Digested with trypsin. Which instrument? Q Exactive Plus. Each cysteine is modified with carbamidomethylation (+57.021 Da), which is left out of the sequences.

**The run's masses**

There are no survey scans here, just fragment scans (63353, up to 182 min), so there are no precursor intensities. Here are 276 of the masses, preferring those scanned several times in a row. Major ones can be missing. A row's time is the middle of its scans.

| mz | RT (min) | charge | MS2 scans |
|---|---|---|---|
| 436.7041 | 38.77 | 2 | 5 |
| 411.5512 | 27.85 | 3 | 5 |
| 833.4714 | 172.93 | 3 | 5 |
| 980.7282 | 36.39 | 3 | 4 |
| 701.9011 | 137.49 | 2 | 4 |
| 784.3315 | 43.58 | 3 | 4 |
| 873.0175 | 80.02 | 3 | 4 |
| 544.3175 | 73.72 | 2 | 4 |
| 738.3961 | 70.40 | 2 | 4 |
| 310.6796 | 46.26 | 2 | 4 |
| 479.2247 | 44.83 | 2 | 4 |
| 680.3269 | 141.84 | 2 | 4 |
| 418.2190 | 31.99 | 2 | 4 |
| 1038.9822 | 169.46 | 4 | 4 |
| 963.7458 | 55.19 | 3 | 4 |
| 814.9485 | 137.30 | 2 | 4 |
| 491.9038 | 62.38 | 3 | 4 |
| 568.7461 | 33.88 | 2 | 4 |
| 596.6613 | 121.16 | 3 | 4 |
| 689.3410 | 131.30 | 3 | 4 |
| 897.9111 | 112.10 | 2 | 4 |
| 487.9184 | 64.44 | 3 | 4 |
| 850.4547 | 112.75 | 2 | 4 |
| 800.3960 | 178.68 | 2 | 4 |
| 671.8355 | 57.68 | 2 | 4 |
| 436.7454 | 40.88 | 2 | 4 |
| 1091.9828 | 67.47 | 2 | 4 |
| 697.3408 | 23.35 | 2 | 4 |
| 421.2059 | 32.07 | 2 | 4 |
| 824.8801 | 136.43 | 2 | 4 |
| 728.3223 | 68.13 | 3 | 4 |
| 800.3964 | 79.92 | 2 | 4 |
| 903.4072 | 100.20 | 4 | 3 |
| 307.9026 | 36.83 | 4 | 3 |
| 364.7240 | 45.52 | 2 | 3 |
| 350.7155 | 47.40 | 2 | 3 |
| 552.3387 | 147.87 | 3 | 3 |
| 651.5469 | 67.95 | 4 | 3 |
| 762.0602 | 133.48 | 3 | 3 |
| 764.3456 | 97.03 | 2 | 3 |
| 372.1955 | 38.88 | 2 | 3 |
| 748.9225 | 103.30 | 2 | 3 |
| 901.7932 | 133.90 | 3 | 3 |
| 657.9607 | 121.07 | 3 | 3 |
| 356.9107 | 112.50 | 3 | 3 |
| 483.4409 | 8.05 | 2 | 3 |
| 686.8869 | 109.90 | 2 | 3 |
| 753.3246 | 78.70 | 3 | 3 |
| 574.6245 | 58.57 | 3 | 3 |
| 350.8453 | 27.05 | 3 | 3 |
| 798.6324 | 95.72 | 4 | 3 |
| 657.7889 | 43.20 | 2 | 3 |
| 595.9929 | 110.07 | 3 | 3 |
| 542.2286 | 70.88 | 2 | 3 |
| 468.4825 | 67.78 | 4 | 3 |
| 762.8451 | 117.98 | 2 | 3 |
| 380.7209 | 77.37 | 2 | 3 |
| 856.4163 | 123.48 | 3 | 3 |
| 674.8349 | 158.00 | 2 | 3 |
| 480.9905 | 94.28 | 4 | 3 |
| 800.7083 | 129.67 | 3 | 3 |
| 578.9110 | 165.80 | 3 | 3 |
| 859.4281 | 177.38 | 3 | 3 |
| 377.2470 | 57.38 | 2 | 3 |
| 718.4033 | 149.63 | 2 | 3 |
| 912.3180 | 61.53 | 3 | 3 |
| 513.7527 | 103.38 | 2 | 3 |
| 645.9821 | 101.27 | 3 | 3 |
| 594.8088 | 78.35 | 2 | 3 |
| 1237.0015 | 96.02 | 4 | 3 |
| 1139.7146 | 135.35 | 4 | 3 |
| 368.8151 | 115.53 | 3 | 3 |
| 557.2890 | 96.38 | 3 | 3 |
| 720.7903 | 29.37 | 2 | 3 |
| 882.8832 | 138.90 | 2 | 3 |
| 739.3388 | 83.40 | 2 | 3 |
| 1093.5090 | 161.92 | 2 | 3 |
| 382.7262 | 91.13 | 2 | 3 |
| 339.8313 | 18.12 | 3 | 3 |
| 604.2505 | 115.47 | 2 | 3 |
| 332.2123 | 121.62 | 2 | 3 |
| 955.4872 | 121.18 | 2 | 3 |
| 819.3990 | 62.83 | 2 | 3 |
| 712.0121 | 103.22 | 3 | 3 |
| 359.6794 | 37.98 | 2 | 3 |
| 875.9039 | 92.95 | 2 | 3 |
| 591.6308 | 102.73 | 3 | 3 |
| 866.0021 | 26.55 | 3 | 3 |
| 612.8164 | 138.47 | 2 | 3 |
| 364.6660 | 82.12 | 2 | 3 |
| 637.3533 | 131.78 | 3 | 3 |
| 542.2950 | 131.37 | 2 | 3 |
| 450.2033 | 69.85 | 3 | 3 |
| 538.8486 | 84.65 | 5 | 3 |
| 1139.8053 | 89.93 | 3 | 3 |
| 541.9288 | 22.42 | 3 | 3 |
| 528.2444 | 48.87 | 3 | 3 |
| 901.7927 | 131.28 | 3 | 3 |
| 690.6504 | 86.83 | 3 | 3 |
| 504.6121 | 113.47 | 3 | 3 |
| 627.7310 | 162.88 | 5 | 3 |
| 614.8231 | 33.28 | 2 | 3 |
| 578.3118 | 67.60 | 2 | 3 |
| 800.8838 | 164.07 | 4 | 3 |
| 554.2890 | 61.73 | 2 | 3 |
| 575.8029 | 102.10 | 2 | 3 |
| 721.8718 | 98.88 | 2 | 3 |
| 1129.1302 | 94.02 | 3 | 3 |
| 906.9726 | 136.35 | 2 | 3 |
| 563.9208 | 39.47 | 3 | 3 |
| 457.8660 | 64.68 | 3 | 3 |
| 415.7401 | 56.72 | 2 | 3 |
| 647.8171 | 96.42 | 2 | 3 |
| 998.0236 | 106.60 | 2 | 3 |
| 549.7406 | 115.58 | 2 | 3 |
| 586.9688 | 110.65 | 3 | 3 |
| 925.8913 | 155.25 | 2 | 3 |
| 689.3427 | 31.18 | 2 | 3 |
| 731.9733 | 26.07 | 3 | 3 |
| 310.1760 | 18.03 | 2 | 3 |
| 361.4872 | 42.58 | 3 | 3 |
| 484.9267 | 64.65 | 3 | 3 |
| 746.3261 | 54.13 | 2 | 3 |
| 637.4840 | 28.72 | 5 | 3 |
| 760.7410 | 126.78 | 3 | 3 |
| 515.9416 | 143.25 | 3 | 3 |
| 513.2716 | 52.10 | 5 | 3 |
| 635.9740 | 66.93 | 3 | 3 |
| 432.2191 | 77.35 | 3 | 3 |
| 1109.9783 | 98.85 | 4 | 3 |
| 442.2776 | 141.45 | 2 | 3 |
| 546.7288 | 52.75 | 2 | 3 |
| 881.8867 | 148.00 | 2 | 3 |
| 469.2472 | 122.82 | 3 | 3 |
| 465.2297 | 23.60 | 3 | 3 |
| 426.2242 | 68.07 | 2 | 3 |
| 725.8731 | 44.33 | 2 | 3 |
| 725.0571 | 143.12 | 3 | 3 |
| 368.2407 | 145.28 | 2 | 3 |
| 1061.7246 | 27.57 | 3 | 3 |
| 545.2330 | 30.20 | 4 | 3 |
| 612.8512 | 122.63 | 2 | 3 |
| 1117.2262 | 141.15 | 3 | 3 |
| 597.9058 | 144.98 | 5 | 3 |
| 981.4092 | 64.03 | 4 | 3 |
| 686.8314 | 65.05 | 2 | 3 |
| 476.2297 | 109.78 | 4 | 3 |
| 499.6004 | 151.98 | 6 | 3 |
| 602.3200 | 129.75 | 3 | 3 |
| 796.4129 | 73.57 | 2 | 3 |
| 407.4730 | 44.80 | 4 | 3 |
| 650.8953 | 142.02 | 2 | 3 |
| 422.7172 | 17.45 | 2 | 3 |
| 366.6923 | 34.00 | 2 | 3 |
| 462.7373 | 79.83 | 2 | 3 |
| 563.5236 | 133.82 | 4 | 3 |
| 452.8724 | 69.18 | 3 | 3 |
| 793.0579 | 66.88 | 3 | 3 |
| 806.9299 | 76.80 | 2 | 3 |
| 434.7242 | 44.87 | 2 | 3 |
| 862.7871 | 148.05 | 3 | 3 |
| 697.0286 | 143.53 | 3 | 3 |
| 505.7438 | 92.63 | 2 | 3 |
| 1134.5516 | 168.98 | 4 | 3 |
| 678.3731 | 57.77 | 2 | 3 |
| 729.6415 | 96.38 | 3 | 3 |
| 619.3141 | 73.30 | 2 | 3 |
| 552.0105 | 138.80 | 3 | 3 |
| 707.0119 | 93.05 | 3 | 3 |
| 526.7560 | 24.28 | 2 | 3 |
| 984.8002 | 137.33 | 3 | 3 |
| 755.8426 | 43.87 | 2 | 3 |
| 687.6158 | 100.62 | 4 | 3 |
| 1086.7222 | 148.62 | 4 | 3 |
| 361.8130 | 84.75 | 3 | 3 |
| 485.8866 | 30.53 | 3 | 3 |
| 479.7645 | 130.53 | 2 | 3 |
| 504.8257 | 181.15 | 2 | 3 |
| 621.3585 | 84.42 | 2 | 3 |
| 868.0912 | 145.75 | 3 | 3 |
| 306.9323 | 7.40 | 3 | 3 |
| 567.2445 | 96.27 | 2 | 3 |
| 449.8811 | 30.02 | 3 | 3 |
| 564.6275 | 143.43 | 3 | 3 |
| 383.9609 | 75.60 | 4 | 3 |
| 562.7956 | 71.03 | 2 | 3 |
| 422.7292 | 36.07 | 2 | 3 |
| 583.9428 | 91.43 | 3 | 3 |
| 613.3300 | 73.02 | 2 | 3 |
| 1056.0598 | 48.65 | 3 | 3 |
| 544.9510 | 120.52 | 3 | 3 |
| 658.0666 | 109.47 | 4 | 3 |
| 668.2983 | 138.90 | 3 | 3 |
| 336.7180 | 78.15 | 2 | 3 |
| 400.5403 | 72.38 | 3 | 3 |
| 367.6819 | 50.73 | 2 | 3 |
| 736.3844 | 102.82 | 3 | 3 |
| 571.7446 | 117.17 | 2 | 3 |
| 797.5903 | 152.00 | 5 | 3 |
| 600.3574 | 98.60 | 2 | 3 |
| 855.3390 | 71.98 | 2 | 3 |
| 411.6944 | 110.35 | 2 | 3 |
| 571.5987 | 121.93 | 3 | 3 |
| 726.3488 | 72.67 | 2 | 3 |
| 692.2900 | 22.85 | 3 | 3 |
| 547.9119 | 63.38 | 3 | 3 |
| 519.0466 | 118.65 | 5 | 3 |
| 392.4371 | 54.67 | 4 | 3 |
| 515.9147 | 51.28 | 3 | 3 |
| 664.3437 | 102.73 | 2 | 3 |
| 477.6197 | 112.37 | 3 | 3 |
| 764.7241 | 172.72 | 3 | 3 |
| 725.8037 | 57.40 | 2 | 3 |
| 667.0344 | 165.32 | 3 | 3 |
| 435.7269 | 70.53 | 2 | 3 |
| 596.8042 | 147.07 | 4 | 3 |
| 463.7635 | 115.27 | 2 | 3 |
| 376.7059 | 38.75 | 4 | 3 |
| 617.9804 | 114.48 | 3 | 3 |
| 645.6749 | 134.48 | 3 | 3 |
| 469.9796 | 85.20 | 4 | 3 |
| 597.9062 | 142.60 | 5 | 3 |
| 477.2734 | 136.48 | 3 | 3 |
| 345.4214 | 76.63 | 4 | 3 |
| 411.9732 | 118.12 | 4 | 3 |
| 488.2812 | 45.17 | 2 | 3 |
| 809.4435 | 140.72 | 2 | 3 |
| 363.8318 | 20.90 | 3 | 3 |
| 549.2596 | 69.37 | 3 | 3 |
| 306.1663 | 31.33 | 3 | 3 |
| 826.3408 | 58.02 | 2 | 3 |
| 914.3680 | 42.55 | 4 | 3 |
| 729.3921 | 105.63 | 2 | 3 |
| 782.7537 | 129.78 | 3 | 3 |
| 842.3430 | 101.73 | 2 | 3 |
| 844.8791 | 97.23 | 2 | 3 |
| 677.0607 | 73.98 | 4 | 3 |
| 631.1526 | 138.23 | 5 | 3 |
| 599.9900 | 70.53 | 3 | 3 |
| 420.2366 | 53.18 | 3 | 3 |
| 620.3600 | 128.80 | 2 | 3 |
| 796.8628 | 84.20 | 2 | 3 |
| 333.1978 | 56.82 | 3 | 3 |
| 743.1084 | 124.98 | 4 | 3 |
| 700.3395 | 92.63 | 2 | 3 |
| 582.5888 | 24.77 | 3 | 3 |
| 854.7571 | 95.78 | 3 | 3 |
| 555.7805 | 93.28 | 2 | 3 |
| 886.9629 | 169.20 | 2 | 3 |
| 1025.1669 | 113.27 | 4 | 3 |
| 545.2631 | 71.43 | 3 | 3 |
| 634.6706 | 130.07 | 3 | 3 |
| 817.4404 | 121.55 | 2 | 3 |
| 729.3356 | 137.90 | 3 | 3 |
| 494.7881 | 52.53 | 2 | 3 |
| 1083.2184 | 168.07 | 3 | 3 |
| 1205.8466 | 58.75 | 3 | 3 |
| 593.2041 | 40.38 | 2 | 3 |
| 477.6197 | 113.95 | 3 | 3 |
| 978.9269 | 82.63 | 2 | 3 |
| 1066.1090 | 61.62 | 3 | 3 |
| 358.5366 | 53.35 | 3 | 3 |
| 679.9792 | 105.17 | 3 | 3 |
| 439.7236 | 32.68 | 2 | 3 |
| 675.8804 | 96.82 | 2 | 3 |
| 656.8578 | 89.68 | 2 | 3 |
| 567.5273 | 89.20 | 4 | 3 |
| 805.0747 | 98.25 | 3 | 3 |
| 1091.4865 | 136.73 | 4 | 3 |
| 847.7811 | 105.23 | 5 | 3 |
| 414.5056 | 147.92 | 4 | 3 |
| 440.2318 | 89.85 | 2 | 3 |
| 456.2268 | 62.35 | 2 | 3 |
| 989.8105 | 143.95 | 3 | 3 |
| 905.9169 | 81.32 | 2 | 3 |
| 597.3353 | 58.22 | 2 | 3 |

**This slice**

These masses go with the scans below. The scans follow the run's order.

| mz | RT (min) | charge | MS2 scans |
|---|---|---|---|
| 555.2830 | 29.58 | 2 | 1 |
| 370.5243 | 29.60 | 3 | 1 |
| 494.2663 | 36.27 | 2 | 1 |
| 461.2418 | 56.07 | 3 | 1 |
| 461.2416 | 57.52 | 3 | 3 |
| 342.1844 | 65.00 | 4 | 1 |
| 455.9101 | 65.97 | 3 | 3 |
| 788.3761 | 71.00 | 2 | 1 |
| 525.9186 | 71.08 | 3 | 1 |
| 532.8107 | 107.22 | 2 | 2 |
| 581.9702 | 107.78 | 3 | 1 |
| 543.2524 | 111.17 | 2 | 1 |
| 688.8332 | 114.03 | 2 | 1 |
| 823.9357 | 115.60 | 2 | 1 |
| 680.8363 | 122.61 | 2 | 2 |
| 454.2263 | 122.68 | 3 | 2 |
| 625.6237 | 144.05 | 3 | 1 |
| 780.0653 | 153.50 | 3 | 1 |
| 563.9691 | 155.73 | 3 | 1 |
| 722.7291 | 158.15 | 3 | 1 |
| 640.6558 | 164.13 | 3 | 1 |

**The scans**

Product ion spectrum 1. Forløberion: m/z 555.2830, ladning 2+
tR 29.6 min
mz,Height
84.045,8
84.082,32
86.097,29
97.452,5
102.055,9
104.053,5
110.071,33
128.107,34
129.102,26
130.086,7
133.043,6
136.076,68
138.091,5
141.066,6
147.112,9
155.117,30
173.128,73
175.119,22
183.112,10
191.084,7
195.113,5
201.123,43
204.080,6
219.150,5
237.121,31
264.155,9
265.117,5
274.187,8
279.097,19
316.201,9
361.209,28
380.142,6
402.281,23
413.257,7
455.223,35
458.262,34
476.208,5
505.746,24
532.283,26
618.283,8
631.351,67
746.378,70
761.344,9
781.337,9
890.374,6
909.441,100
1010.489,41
Ranked matches:
- VTYDVNRDK (prob. 0.99)
Explained peaks: [(84.082, "imm(K-NH3)"), (129.102, "y1-H2O"), (130.086, "y1-NH3"), (136.076, "imm(Y)"), (147.112, "y1"), (173.128, "a2"), (183.112, "b2-H2O"), (201.123, "b2"), (237.121, "TY-CO internal"), (265.117, "TY internal"), (279.097, "YD internal"), (380.142, "TYD internal"), (455.223, "y7^2+"), (505.746, "y8^2+"), (532.283, "y4"), (631.351, "y5"), (746.378, "y6"), (909.441, "y7"), (1010.489, "y8")]

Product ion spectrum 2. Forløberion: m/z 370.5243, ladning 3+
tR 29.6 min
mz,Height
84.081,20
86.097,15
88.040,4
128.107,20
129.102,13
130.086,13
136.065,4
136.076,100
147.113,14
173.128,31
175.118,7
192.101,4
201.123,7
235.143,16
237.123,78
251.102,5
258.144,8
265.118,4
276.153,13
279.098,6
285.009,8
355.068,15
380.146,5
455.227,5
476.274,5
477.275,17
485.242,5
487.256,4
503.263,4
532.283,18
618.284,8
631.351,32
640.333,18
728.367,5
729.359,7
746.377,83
The same neutral mass as scan 1, at another charge and at about the same time. Recurring here: that scan's b2, y1, y4, y5, y6 and y7^2+.
Ranked matches:
- VTYDVNRDK (prob. 0.99)
Explained peaks: [(84.081, "imm(K-NH3)"), (88.040, "imm(D)"), (129.102, "y1-H2O"), (130.086, "y1-NH3"), (136.076, "imm(Y)"), (147.113, "y1"), (173.128, "a2"), (201.123, "b2"), (237.123, "TY-CO internal"), (251.102, "YD-CO internal"), (265.118, "TY internal"), (279.098, "YD internal"), (380.146, "TYD internal"), (455.227, "y7^2+"), (485.242, "DVNR internal"), (532.283, "y4"), (631.351, "y5"), (728.367, "y6-H2O"), (746.377, "y6")]

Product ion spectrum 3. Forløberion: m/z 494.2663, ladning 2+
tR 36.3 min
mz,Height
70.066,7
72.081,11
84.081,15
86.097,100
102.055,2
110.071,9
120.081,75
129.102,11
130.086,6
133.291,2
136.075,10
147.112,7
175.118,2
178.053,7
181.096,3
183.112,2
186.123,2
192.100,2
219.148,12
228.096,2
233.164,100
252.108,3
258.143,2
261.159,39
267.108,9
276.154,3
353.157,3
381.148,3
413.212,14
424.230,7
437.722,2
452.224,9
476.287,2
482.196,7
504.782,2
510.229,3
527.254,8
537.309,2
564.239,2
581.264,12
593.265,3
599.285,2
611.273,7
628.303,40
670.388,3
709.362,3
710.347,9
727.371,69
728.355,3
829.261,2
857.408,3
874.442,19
Ranked matches:
- LFVTNHEK (prob. 0.99)
Explained peaks: [(72.081, "imm(V)"), (84.081, "imm(K-NH3)"), (86.097, "imm(L/I)"), (102.055, "imm(E)"), (110.071, "imm(H)"), (120.081, "imm(F)"), (129.102, "y1-H2O"), (130.086, "y1-NH3"), (147.112, "y1"), (233.164, "a2"), (252.108, "NH internal"), (258.143, "y2-H2O"), (261.159, "b2"), (267.108, "HE internal"), (276.154, "y2"), (353.157, "TNH internal"), (381.148, "NHE internal"), (413.212, "y3"), (437.722, "y7^2+"), (452.224, "VTNH internal"), (482.196, "TNHE internal"), (510.229, "y4-NH3"), (527.254, "y4"), (611.273, "y5-NH3"), (628.303, "y5"), (709.362, "y6-H2O"), (710.347, "y6-NH3"), (727.371, "y6"), (857.408, "y7-NH3"), (874.442, "y7")]

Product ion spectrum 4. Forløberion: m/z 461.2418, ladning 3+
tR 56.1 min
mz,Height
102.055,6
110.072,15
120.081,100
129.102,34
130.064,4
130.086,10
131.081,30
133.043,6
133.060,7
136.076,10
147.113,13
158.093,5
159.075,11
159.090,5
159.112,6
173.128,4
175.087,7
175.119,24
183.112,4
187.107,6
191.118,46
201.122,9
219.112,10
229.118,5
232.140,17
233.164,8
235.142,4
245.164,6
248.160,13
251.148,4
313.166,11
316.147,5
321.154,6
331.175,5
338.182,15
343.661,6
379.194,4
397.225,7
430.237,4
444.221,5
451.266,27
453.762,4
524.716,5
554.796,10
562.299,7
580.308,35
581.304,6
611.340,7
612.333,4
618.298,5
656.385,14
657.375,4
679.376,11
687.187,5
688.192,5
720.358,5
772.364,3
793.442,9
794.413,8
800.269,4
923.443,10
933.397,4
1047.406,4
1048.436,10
Ranked matches:
- KW[Oxidation]KEDVELYR (prob. 0.75)
Explained peaks: [(102.055, "imm(E)"), (136.076, "imm(Y)"), (158.093, "y1-NH3"), (159.090, "imm(W)"), (175.119, "y1"), (313.166, "b2-H2O"), (321.154, "y2-NH3"), (331.175, "b2"), (338.182, "y2"), (343.661, "b5-NH3^2+"), (451.266, "y3"), (562.299, "y4-H2O"), (580.308, "y4"), (679.376, "y5"), (923.443, "y7")]

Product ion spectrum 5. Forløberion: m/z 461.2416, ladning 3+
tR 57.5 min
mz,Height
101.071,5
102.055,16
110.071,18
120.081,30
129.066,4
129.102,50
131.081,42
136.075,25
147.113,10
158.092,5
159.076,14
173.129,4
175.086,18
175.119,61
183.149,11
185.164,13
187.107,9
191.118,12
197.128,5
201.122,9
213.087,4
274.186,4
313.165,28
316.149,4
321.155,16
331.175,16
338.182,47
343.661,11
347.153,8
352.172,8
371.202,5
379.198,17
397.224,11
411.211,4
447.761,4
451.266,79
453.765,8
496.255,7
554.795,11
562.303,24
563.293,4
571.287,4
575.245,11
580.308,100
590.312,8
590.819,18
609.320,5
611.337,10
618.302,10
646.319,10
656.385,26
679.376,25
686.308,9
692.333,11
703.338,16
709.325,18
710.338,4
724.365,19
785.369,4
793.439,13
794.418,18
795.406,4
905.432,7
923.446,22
Ranked matches:
- KW[Oxidation]KEDVELYR (prob. 0.75)
Explained peaks: [(102.055, "imm(E)"), (136.075, "imm(Y)"), (158.092, "y1-NH3"), (175.119, "y1"), (313.165, "b2-H2O"), (321.155, "y2-NH3"), (331.175, "b2"), (338.182, "y2"), (343.661, "b5-NH3^2+"), (352.172, "b5^2+"), (451.266, "y3"), (562.303, "y4-H2O"), (571.287, "b4-NH3"), (575.245, "W[Oxidation]KED internal"), (580.308, "y4"), (618.302, "y9-H2O^2+"), (679.376, "y5"), (686.308, "b5-NH3"), (703.338, "b5"), (905.432, "y7-H2O"), (923.446, "y7")]

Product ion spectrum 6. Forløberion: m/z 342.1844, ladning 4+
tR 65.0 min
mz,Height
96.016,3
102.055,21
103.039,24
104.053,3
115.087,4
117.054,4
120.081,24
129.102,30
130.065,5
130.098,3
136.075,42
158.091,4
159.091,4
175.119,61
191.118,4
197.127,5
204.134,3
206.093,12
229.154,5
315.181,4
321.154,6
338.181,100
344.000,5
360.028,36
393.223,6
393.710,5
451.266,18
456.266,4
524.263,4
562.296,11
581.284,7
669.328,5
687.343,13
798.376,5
Ranked matches:
- KWKEDVELYR (prob. 0.99)
Explained peaks: [(102.055, "imm(E)"), (136.075, "imm(Y)"), (158.091, "b2^2+"), (159.091, "imm(W)"), (175.119, "y1"), (315.181, "b2"), (321.154, "y2-NH3"), (338.181, "y2"), (393.710, "b6^2+"), (451.266, "y3"), (562.296, "y4-H2O"), (669.328, "b5-H2O"), (687.343, "b5")]

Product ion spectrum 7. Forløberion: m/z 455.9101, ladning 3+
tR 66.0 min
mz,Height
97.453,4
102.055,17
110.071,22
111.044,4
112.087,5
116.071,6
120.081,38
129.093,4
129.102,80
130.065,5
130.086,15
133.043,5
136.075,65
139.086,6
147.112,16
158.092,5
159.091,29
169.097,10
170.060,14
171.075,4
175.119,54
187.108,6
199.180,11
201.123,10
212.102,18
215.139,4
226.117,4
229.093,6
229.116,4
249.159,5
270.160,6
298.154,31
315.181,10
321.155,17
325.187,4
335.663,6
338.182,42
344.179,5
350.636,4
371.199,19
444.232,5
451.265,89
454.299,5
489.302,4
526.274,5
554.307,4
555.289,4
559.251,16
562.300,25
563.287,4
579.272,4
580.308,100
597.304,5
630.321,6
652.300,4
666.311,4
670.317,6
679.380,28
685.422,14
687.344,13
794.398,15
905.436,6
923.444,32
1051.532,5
The same neutral mass as scan 6, at another charge. Recurring here: scan 6's b2, b2^2+, b5, y1, y2 and y3.
Ranked matches:
- KWKEDVELYR (prob. 0.99)
Explained peaks: [(102.055, "imm(E)"), (112.087, "imm(R-NH3)"), (136.075, "imm(Y)"), (158.092, "b2^2+"), (159.091, "imm(W)"), (175.119, "y1"), (201.123, "VE-CO internal"), (229.116, "VE internal"), (298.154, "b2-NH3"), (315.181, "b2"), (321.155, "y2-NH3"), (335.663, "b5-NH3^2+"), (338.182, "y2"), (344.179, "b5^2+"), (451.265, "y3"), (526.274, "y8^2+"), (554.307, "b4-H2O"), (555.289, "b4-NH3"), (559.251, "WKED internal"), (562.300, "y4-H2O"), (563.287, "y4-NH3"), (580.308, "y4"), (670.317, "b5-NH3"), (679.380, "y5"), (687.344, "b5"), (794.398, "y6"), (905.436, "y7-H2O"), (923.444, "y7"), (1051.532, "y8")]

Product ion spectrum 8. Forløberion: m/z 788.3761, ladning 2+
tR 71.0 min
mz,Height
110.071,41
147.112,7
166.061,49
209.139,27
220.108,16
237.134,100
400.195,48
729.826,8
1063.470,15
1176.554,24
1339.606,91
Ranked matches:
- VHYLDQTEQWEK (prob. 0.90)
Explained peaks: [(110.071, "imm(H)"), (147.112, "y1"), (209.139, "a2"), (237.134, "b2"), (400.195, "b3"), (729.826, "y11-H2O^2+"), (1063.470, "y8"), (1176.554, "y9"), (1339.606, "y10")]

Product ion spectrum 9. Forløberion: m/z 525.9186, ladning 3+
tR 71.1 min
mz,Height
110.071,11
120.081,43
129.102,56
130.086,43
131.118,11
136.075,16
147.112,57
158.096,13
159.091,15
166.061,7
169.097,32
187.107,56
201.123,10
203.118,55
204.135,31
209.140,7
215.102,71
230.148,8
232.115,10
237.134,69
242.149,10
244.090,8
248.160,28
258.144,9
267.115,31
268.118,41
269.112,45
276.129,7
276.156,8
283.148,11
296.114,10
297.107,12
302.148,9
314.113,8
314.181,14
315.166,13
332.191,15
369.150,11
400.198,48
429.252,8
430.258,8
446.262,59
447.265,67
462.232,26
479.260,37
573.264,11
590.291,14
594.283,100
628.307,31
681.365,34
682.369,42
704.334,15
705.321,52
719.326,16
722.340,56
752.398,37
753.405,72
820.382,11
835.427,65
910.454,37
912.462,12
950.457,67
Same neutral mass as scan 8, at another charge and at about the same time. The peaks in common include that scan's b2, b3 and y1.
Ranked matches:
- VHYLDQTEQWEK (prob. 0.99)
Explained peaks: [(110.071, "imm(H)"), (129.102, "y1-H2O"), (130.086, "y1-NH3"), (136.075, "imm(Y)"), (147.112, "y1"), (159.091, "imm(W)"), (209.140, "a2"), (237.134, "b2"), (258.144, "y2-H2O"), (276.156, "y2"), (400.198, "b3"), (462.232, "y3"), (573.264, "y4-NH3"), (590.291, "y4"), (628.307, "b5"), (820.382, "y6")]

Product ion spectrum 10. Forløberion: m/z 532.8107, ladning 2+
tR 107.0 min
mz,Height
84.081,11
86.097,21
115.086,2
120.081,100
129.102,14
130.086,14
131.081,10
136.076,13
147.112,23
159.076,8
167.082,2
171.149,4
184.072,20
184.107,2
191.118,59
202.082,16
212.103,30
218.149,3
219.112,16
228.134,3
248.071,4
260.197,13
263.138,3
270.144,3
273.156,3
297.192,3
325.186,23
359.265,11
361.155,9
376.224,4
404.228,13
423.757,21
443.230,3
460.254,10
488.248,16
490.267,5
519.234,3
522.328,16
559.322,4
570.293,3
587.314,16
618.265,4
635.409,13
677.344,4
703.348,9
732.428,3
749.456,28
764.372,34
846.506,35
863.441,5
Ranked matches:
- FAPNIYVLK (prob. 0.99)
Explained peaks: [(84.081, "imm(K-NH3)"), (86.097, "imm(L/I)"), (120.081, "imm(F)"), (129.102, "y1-H2O"), (130.086, "y1-NH3"), (136.076, "imm(Y)"), (147.112, "y1"), (184.107, "PN-CO internal"), (191.118, "a2"), (212.103, "PN internal"), (219.112, "b2"), (228.134, "NI internal"), (260.197, "y2"), (263.138, "YV internal"), (325.186, "PNI internal"), (359.265, "y3"), (376.224, "IYV internal"), (423.757, "y7^2+"), (488.248, "PNIY internal"), (490.267, "NIYV internal"), (522.328, "y4"), (587.314, "PNIYV internal"), (635.409, "y5"), (732.428, "y6-NH3"), (749.456, "y6"), (846.506, "y7")]

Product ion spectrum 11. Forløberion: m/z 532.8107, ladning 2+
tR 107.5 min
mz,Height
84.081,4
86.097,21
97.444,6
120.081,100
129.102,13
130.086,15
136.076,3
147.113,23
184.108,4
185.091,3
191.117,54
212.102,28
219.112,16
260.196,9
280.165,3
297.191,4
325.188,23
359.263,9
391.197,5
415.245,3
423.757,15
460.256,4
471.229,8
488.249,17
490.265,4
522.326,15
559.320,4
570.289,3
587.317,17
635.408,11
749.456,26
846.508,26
Same precursor as scan 10. The peaks in common include that scan's y1, y2, y3, y4, y5, y6, y7 and y7^2+.
Ranked matches:
- FAPNIYVLK (prob. 0.99)
Explained peaks: [(84.081, "imm(K-NH3)"), (86.097, "imm(L/I)"), (120.081, "imm(F)"), (129.102, "y1-H2O"), (130.086, "y1-NH3"), (136.076, "imm(Y)"), (147.113, "y1"), (184.108, "PN-CO internal"), (191.117, "a2"), (212.102, "PN internal"), (219.112, "b2"), (260.196, "y2"), (325.188, "PNI internal"), (359.263, "y3"), (391.197, "NIY internal"), (415.245, "y7-NH3^2+"), (423.757, "y7^2+"), (488.249, "PNIY internal"), (490.265, "NIYV internal"), (522.326, "y4"), (587.317, "PNIYV internal"), (635.408, "y5"), (749.456, "y6"), (846.508, "y7")]

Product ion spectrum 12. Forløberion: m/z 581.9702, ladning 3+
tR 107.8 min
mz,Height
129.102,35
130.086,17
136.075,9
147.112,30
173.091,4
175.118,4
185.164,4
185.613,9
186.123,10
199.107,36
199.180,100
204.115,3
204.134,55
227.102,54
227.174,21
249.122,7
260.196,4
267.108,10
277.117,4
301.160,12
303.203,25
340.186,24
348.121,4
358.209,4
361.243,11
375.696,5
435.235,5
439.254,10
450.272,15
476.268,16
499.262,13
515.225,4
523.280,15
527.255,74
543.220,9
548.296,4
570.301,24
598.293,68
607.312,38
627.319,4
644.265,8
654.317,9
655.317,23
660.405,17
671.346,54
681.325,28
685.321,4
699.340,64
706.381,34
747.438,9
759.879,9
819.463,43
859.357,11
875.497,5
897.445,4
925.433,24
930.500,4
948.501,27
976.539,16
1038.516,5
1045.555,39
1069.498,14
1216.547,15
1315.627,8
Ranked matches:
- RGSPEATPELVMDTLK (prob. 0.99)
Explained peaks: [(129.102, "y1-H2O"), (130.086, "y1-NH3"), (147.112, "y1"), (173.091, "AT internal"), (199.107, "TP internal"), (227.102, "PE internal"), (260.196, "y2"), (301.160, "b3"), (340.186, "PEL internal"), (348.121, "MDT internal"), (361.243, "y3"), (439.254, "PELV internal"), (476.268, "y4"), (499.262, "a5"), (523.280, "y9^2+"), (527.255, "b5"), (570.301, "a6"), (598.293, "b6"), (607.312, "y5"), (671.346, "a7"), (681.325, "b7-H2O"), (685.321, "PELVMD internal"), (699.340, "b7"), (706.381, "y6"), (819.463, "y7"), (925.433, "b9"), (930.500, "y8-H2O"), (948.501, "y8"), (1038.516, "b10"), (1045.555, "y9")]

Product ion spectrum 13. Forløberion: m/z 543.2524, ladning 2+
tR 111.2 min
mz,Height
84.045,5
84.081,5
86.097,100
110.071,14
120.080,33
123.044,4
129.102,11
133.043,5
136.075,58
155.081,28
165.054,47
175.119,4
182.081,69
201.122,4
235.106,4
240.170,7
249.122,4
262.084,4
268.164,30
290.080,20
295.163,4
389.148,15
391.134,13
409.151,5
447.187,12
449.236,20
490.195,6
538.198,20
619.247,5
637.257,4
Ranked matches:
- FTCEVPGLY (prob. 0.99)
Explained peaks: [(84.045, "imm(E-H2O)"), (86.097, "imm(L/I)"), (120.080, "imm(F)"), (133.043, "imm(C(cam))"), (136.075, "imm(Y)"), (155.081, "PG internal"), (182.081, "y1"), (249.122, "b2"), (262.084, "TC internal"), (268.164, "PGL internal"), (290.080, "CE internal"), (295.163, "y2"), (389.148, "CEV internal"), (409.151, "b3"), (449.236, "y4"), (490.195, "TCEV internal"), (538.198, "b4"), (619.247, "b5-H2O"), (637.257, "b5")]

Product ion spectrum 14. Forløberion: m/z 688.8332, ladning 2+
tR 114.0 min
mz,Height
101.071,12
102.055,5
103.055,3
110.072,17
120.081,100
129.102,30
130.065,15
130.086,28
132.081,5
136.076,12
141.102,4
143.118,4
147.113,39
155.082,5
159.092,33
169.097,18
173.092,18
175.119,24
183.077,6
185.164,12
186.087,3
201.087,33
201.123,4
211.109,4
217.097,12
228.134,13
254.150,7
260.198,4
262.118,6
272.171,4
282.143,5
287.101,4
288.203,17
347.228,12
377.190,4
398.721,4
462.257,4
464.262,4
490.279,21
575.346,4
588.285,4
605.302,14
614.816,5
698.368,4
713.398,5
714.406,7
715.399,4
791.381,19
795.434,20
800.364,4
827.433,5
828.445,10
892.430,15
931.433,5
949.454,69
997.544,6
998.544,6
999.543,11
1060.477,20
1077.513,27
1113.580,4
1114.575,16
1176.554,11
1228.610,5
Ranked matches:
- EAVQGTWDLW[Oxidation]R (prob. 0.90)
Explained peaks: [(101.071, "imm(Q)"), (102.055, "a1"), (159.092, "imm(W)"), (173.092, "a2"), (175.119, "y1"), (183.077, "b2-H2O"), (201.087, "b2"), (282.143, "b3-H2O"), (377.190, "y2"), (490.279, "y3"), (588.285, "y4-NH3"), (605.302, "y4"), (791.381, "y5"), (892.430, "y6"), (931.433, "y7-H2O"), (949.454, "y7"), (1060.477, "y8-NH3"), (1077.513, "y8")]

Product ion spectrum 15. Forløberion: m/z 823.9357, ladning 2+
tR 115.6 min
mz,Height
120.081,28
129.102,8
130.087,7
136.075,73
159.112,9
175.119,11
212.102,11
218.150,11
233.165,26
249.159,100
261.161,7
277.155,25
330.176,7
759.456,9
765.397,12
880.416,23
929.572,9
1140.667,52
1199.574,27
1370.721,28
Ranked matches:
- YIDDPNGLEVSIIAK (prob. 0.90)
Explained peaks: [(129.102, "y1-H2O"), (130.087, "y1-NH3"), (136.075, "imm(Y)"), (212.102, "PN internal"), (218.150, "y2"), (249.159, "a2"), (277.155, "b2"), (759.456, "y7"), (929.572, "y9"), (1140.667, "y11"), (1370.721, "y13")]

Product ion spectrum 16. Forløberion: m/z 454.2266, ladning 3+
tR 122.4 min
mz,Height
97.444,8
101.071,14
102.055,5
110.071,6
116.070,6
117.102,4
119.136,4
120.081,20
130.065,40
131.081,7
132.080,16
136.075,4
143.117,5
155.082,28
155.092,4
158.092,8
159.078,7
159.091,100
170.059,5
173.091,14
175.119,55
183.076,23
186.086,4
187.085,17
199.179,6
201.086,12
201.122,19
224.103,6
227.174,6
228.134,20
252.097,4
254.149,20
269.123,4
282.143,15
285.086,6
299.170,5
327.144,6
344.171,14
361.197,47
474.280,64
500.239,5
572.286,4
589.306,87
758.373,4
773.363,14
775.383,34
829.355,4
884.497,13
Relative to scan 14, this peptide measures about 15.99 Da lighter. Shared peaks include that scan's b2 and y1. Shifted by that mass: that scan's y2 to 361.197, y3 to 474.280, y4 to 589.306, y5 to 775.383.
Ranked matches:
- EAVQGTWDLWR (prob. 0.99)
Explained peaks: [(101.071, "imm(Q)"), (102.055, "a1"), (158.092, "y1-NH3"), (159.091, "imm(W)"), (173.091, "a2"), (175.119, "y1"), (183.076, "b2-H2O"), (186.086, "QG internal"), (201.086, "b2"), (228.134, "VQ internal"), (282.143, "b3-H2O"), (299.170, "AVQ internal"), (344.171, "y2-NH3"), (361.197, "y2"), (474.280, "y3"), (589.306, "y4"), (775.383, "y5")]

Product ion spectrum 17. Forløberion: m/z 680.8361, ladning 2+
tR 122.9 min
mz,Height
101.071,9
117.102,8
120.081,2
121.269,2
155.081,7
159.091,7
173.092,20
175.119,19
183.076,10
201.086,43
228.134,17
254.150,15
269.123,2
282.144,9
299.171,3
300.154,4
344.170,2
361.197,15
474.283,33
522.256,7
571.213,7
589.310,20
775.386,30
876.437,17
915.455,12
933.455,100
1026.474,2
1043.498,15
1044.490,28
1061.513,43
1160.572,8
Same neutral mass as scan 16, at another charge and at about the same time. Shared peaks include that scan's b2, y1, y2, y3, y4 and y5.
Ranked matches:
- EAVQGTWDLWR (prob. 0.99)
Explained peaks: [(101.071, "imm(Q)"), (159.091, "imm(W)"), (173.092, "a2"), (175.119, "y1"), (183.076, "b2-H2O"), (201.086, "b2"), (228.134, "VQ internal"), (282.144, "b3-H2O"), (299.171, "AVQ internal"), (300.154, "b3"), (344.170, "y2-NH3"), (361.197, "y2"), (474.283, "y3"), (522.256, "y8-H2O^2+"), (589.310, "y4"), (775.386, "y5"), (876.437, "y6"), (915.455, "y7-H2O"), (933.455, "y7"), (1043.498, "y8-H2O"), (1044.490, "y8-NH3"), (1061.513, "y8"), (1160.572, "y9")]

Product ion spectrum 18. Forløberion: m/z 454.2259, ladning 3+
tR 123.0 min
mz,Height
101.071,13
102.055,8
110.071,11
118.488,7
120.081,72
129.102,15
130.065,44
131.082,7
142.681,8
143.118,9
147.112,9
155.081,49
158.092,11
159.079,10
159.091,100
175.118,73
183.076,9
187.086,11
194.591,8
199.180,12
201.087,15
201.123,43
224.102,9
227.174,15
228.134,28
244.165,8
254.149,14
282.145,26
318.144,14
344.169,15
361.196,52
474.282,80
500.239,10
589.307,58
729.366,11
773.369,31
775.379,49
Same neutral mass as scan 17, at another charge and at about the same time. Recurring here: that scan's b2, y1, y2, y3, y4 and y5.
Ranked matches:
- EAVQGTWDLWR (prob. 0.99)
Explained peaks: [(101.071, "imm(Q)"), (102.055, "a1"), (158.092, "y1-NH3"), (159.091, "imm(W)"), (175.118, "y1"), (183.076, "b2-H2O"), (201.087, "b2"), (228.134, "VQ internal"), (282.145, "b3-H2O"), (344.169, "y2-NH3"), (361.196, "y2"), (474.282, "y3"), (589.307, "y4"), (775.379, "y5")]

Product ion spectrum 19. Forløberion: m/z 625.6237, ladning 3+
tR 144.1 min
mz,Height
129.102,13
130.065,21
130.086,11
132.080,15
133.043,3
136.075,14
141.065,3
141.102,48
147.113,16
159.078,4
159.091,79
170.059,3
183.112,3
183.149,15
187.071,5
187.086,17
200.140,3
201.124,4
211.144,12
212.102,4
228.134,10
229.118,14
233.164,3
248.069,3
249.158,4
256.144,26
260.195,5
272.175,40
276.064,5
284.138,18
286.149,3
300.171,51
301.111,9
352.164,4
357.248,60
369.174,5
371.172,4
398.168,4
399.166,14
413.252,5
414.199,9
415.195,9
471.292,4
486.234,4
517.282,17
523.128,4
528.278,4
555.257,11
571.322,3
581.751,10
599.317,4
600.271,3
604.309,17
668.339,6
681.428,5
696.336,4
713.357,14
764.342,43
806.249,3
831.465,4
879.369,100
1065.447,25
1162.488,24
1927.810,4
Ranked matches:
- LWLDANPWDCSCPLK (prob. 0.99)
Explained peaks: [(129.102, "y1-H2O"), (130.086, "y1-NH3"), (133.043, "imm(C(cam))"), (147.113, "y1"), (159.078, "DA-CO internal"), (159.091, "imm(W)"), (183.149, "PL-CO internal"), (187.071, "DA internal"), (201.124, "LD-CO internal"), (211.144, "PL internal"), (212.102, "NP internal"), (229.118, "LD internal"), (248.069, "CS internal"), (256.144, "PW-CO internal"), (260.195, "y2"), (272.175, "a2"), (276.064, "DC internal"), (284.138, "PW internal"), (300.171, "b2"), (301.111, "DAN internal"), (357.248, "y3"), (371.172, "CPL internal"), (398.168, "DANP internal"), (399.166, "PWD internal"), (413.252, "b3"), (414.199, "LDAN internal"), (415.195, "WLD internal"), (486.234, "WLDA internal"), (517.282, "y4"), (523.128, "DCSC internal"), (528.278, "b4"), (571.322, "a5"), (581.751, "y9^2+"), (599.317, "b5"), (604.309, "y5"), (696.336, "b6-NH3"), (713.357, "b6"), (764.342, "y6"), (879.369, "y7"), (1065.447, "y8"), (1162.488, "y9")]

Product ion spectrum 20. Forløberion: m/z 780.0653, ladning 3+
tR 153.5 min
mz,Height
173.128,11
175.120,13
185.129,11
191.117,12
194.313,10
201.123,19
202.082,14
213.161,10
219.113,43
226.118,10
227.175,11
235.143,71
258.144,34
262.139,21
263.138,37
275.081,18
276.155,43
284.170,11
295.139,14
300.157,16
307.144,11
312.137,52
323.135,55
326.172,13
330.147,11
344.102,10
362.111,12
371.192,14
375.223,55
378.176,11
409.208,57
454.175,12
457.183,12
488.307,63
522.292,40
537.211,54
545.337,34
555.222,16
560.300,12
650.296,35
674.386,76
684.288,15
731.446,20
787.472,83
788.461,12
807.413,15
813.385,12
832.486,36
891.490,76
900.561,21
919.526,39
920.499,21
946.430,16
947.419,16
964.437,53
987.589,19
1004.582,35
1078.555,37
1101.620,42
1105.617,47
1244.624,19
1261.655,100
Ranked matches:
- YVKQDENSICNSLLWLVEK (prob. 0.99)
Explained peaks: [(173.128, "SI-CO internal"), (201.123, "SI internal"), (202.082, "NS internal"), (213.161, "LV internal"), (227.175, "LL internal"), (235.143, "a2"), (258.144, "y2-H2O"), (263.138, "b2"), (275.081, "CN internal"), (276.155, "y2"), (344.102, "CNS-H2O internal"), (362.111, "CNS internal"), (375.223, "y3"), (488.307, "y4"), (674.386, "y5"), (787.472, "y6"), (900.561, "y7"), (946.430, "b8-H2O"), (947.419, "b8-NH3"), (964.437, "b8"), (987.589, "y8"), (1101.620, "y9"), (1244.624, "y10-NH3"), (1261.655, "y10")]

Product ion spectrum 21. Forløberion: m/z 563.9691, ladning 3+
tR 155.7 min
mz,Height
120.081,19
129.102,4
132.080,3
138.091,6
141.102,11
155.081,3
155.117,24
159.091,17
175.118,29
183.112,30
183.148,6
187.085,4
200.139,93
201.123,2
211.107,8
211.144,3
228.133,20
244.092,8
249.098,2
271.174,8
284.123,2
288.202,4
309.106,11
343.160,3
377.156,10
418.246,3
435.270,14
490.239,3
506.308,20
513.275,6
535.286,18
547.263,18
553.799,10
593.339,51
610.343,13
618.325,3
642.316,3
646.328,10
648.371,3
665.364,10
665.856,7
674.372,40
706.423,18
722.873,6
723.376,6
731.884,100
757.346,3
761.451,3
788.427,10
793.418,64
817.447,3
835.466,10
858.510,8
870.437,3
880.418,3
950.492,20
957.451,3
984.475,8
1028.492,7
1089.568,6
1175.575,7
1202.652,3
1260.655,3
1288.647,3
Ranked matches:
- NLDQLRDELSAFIR (prob. 0.99)
Explained peaks: [(120.081, "imm(F)"), (175.118, "y1"), (183.112, "LS-H2O internal"), (200.139, "a2"), (201.123, "LS internal"), (211.107, "b2-NH3"), (228.133, "b2"), (244.092, "DQ internal"), (271.174, "y2-NH3"), (288.202, "y2"), (343.160, "b3"), (418.246, "y3-NH3"), (435.270, "y3"), (506.308, "y4"), (513.275, "DQLR internal"), (553.799, "y9^2+"), (593.339, "y5"), (610.343, "y10^2+"), (665.364, "y11-H2O^2+"), (665.856, "y11-NH3^2+"), (674.372, "y11^2+"), (706.423, "y6"), (722.873, "y12-H2O^2+"), (723.376, "b6-NH3"), (731.884, "y12^2+"), (788.427, "y13^2+"), (835.466, "y7"), (950.492, "y8"), (984.475, "b8"), (1089.568, "y9-NH3"), (1202.652, "y10-NH3")]

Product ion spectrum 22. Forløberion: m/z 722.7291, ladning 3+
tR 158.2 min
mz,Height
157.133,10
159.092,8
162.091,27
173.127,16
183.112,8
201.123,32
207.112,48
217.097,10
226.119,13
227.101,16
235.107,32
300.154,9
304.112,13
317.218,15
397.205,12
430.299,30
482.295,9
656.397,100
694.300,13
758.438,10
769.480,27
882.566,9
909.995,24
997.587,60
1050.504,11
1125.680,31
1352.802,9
Ranked matches:
- FSISTDYNLKDILPELGIK (prob. 0.99)
Explained peaks: [(173.127, "SI-CO internal"), (183.112, "SI-H2O internal"), (201.123, "SI internal"), (207.112, "a2"), (217.097, "b2-H2O"), (227.101, "PE internal"), (235.107, "b2"), (300.154, "ELG internal"), (304.112, "STD internal"), (317.218, "y3"), (397.205, "PELG internal"), (430.299, "y4"), (656.397, "y6"), (758.438, "y13^2+"), (769.480, "y7"), (882.566, "y8"), (909.995, "y16^2+"), (997.587, "y9"), (1125.680, "y10"), (1352.802, "y12")]

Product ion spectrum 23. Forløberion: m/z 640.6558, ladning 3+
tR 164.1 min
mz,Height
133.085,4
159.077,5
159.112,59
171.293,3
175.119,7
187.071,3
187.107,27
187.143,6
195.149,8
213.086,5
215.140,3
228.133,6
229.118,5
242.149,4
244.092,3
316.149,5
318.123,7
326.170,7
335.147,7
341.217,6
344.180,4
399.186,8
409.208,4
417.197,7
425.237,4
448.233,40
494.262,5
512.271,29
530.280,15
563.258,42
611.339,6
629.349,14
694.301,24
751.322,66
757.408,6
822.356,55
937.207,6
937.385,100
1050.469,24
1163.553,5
Ranked matches:
- SVETLVQLIDAGMDICR (prob. 0.99)
Explained peaks: [(159.077, "DA-CO internal"), (159.112, "a2"), (175.119, "y1"), (187.071, "DA internal"), (187.107, "b2"), (187.143, "TL-CO internal"), (215.140, "TL internal"), (228.133, "VQ internal"), (229.118, "VE internal"), (242.149, "QL internal"), (244.092, "DAG internal"), (316.149, "b3"), (318.123, "y2-NH3"), (326.170, "ETL-H2O internal"), (335.147, "y2"), (341.217, "LVQ internal"), (344.180, "ETL internal"), (399.186, "b4-H2O"), (417.197, "b4"), (448.233, "y3"), (512.271, "b5-H2O"), (530.280, "b5"), (563.258, "y4"), (611.339, "b6-H2O"), (629.349, "b6"), (694.301, "y5"), (751.322, "y6"), (757.408, "b7"), (822.356, "y7"), (937.385, "y8"), (1050.469, "y9"), (1163.553, "y10")]

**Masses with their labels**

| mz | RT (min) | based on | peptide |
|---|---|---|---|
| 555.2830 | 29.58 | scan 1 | VTYDVNRDK |
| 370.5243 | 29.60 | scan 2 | VTYDVNRDK |
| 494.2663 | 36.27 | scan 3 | LFVTNHEK |
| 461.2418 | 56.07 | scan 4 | KW[Oxidation]KEDVELYR (uncertain) |
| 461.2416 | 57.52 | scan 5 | KW[Oxidation]KEDVELYR (uncertain) |
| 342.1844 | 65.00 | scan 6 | KWKEDVELYR |
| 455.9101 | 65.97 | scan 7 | KWKEDVELYR |
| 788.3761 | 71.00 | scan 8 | VHYLDQTEQWEK |
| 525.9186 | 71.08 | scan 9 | VHYLDQTEQWEK |
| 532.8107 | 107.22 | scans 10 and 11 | FAPNIYVLK |
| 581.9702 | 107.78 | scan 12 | RGSPEATPELVMDTLK |
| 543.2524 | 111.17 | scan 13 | FTCEVPGLY |
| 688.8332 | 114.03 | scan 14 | EAVQGTWDLW[Oxidation]R |
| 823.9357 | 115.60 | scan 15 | YIDDPNGLEVSIIAK |
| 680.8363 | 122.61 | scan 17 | EAVQGTWDLWR |
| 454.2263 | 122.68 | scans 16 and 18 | EAVQGTWDLWR |
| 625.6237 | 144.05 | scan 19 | LWLDANPWDCSCPLK |
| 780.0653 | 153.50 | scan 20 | YVKQDENSICNSLLWLVEK |
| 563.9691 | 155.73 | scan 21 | NLDQLRDELSAFIR |
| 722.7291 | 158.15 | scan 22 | FSISTDYNLKDILPELGIK |
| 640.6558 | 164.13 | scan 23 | SVETLVQLIDAGMDICR |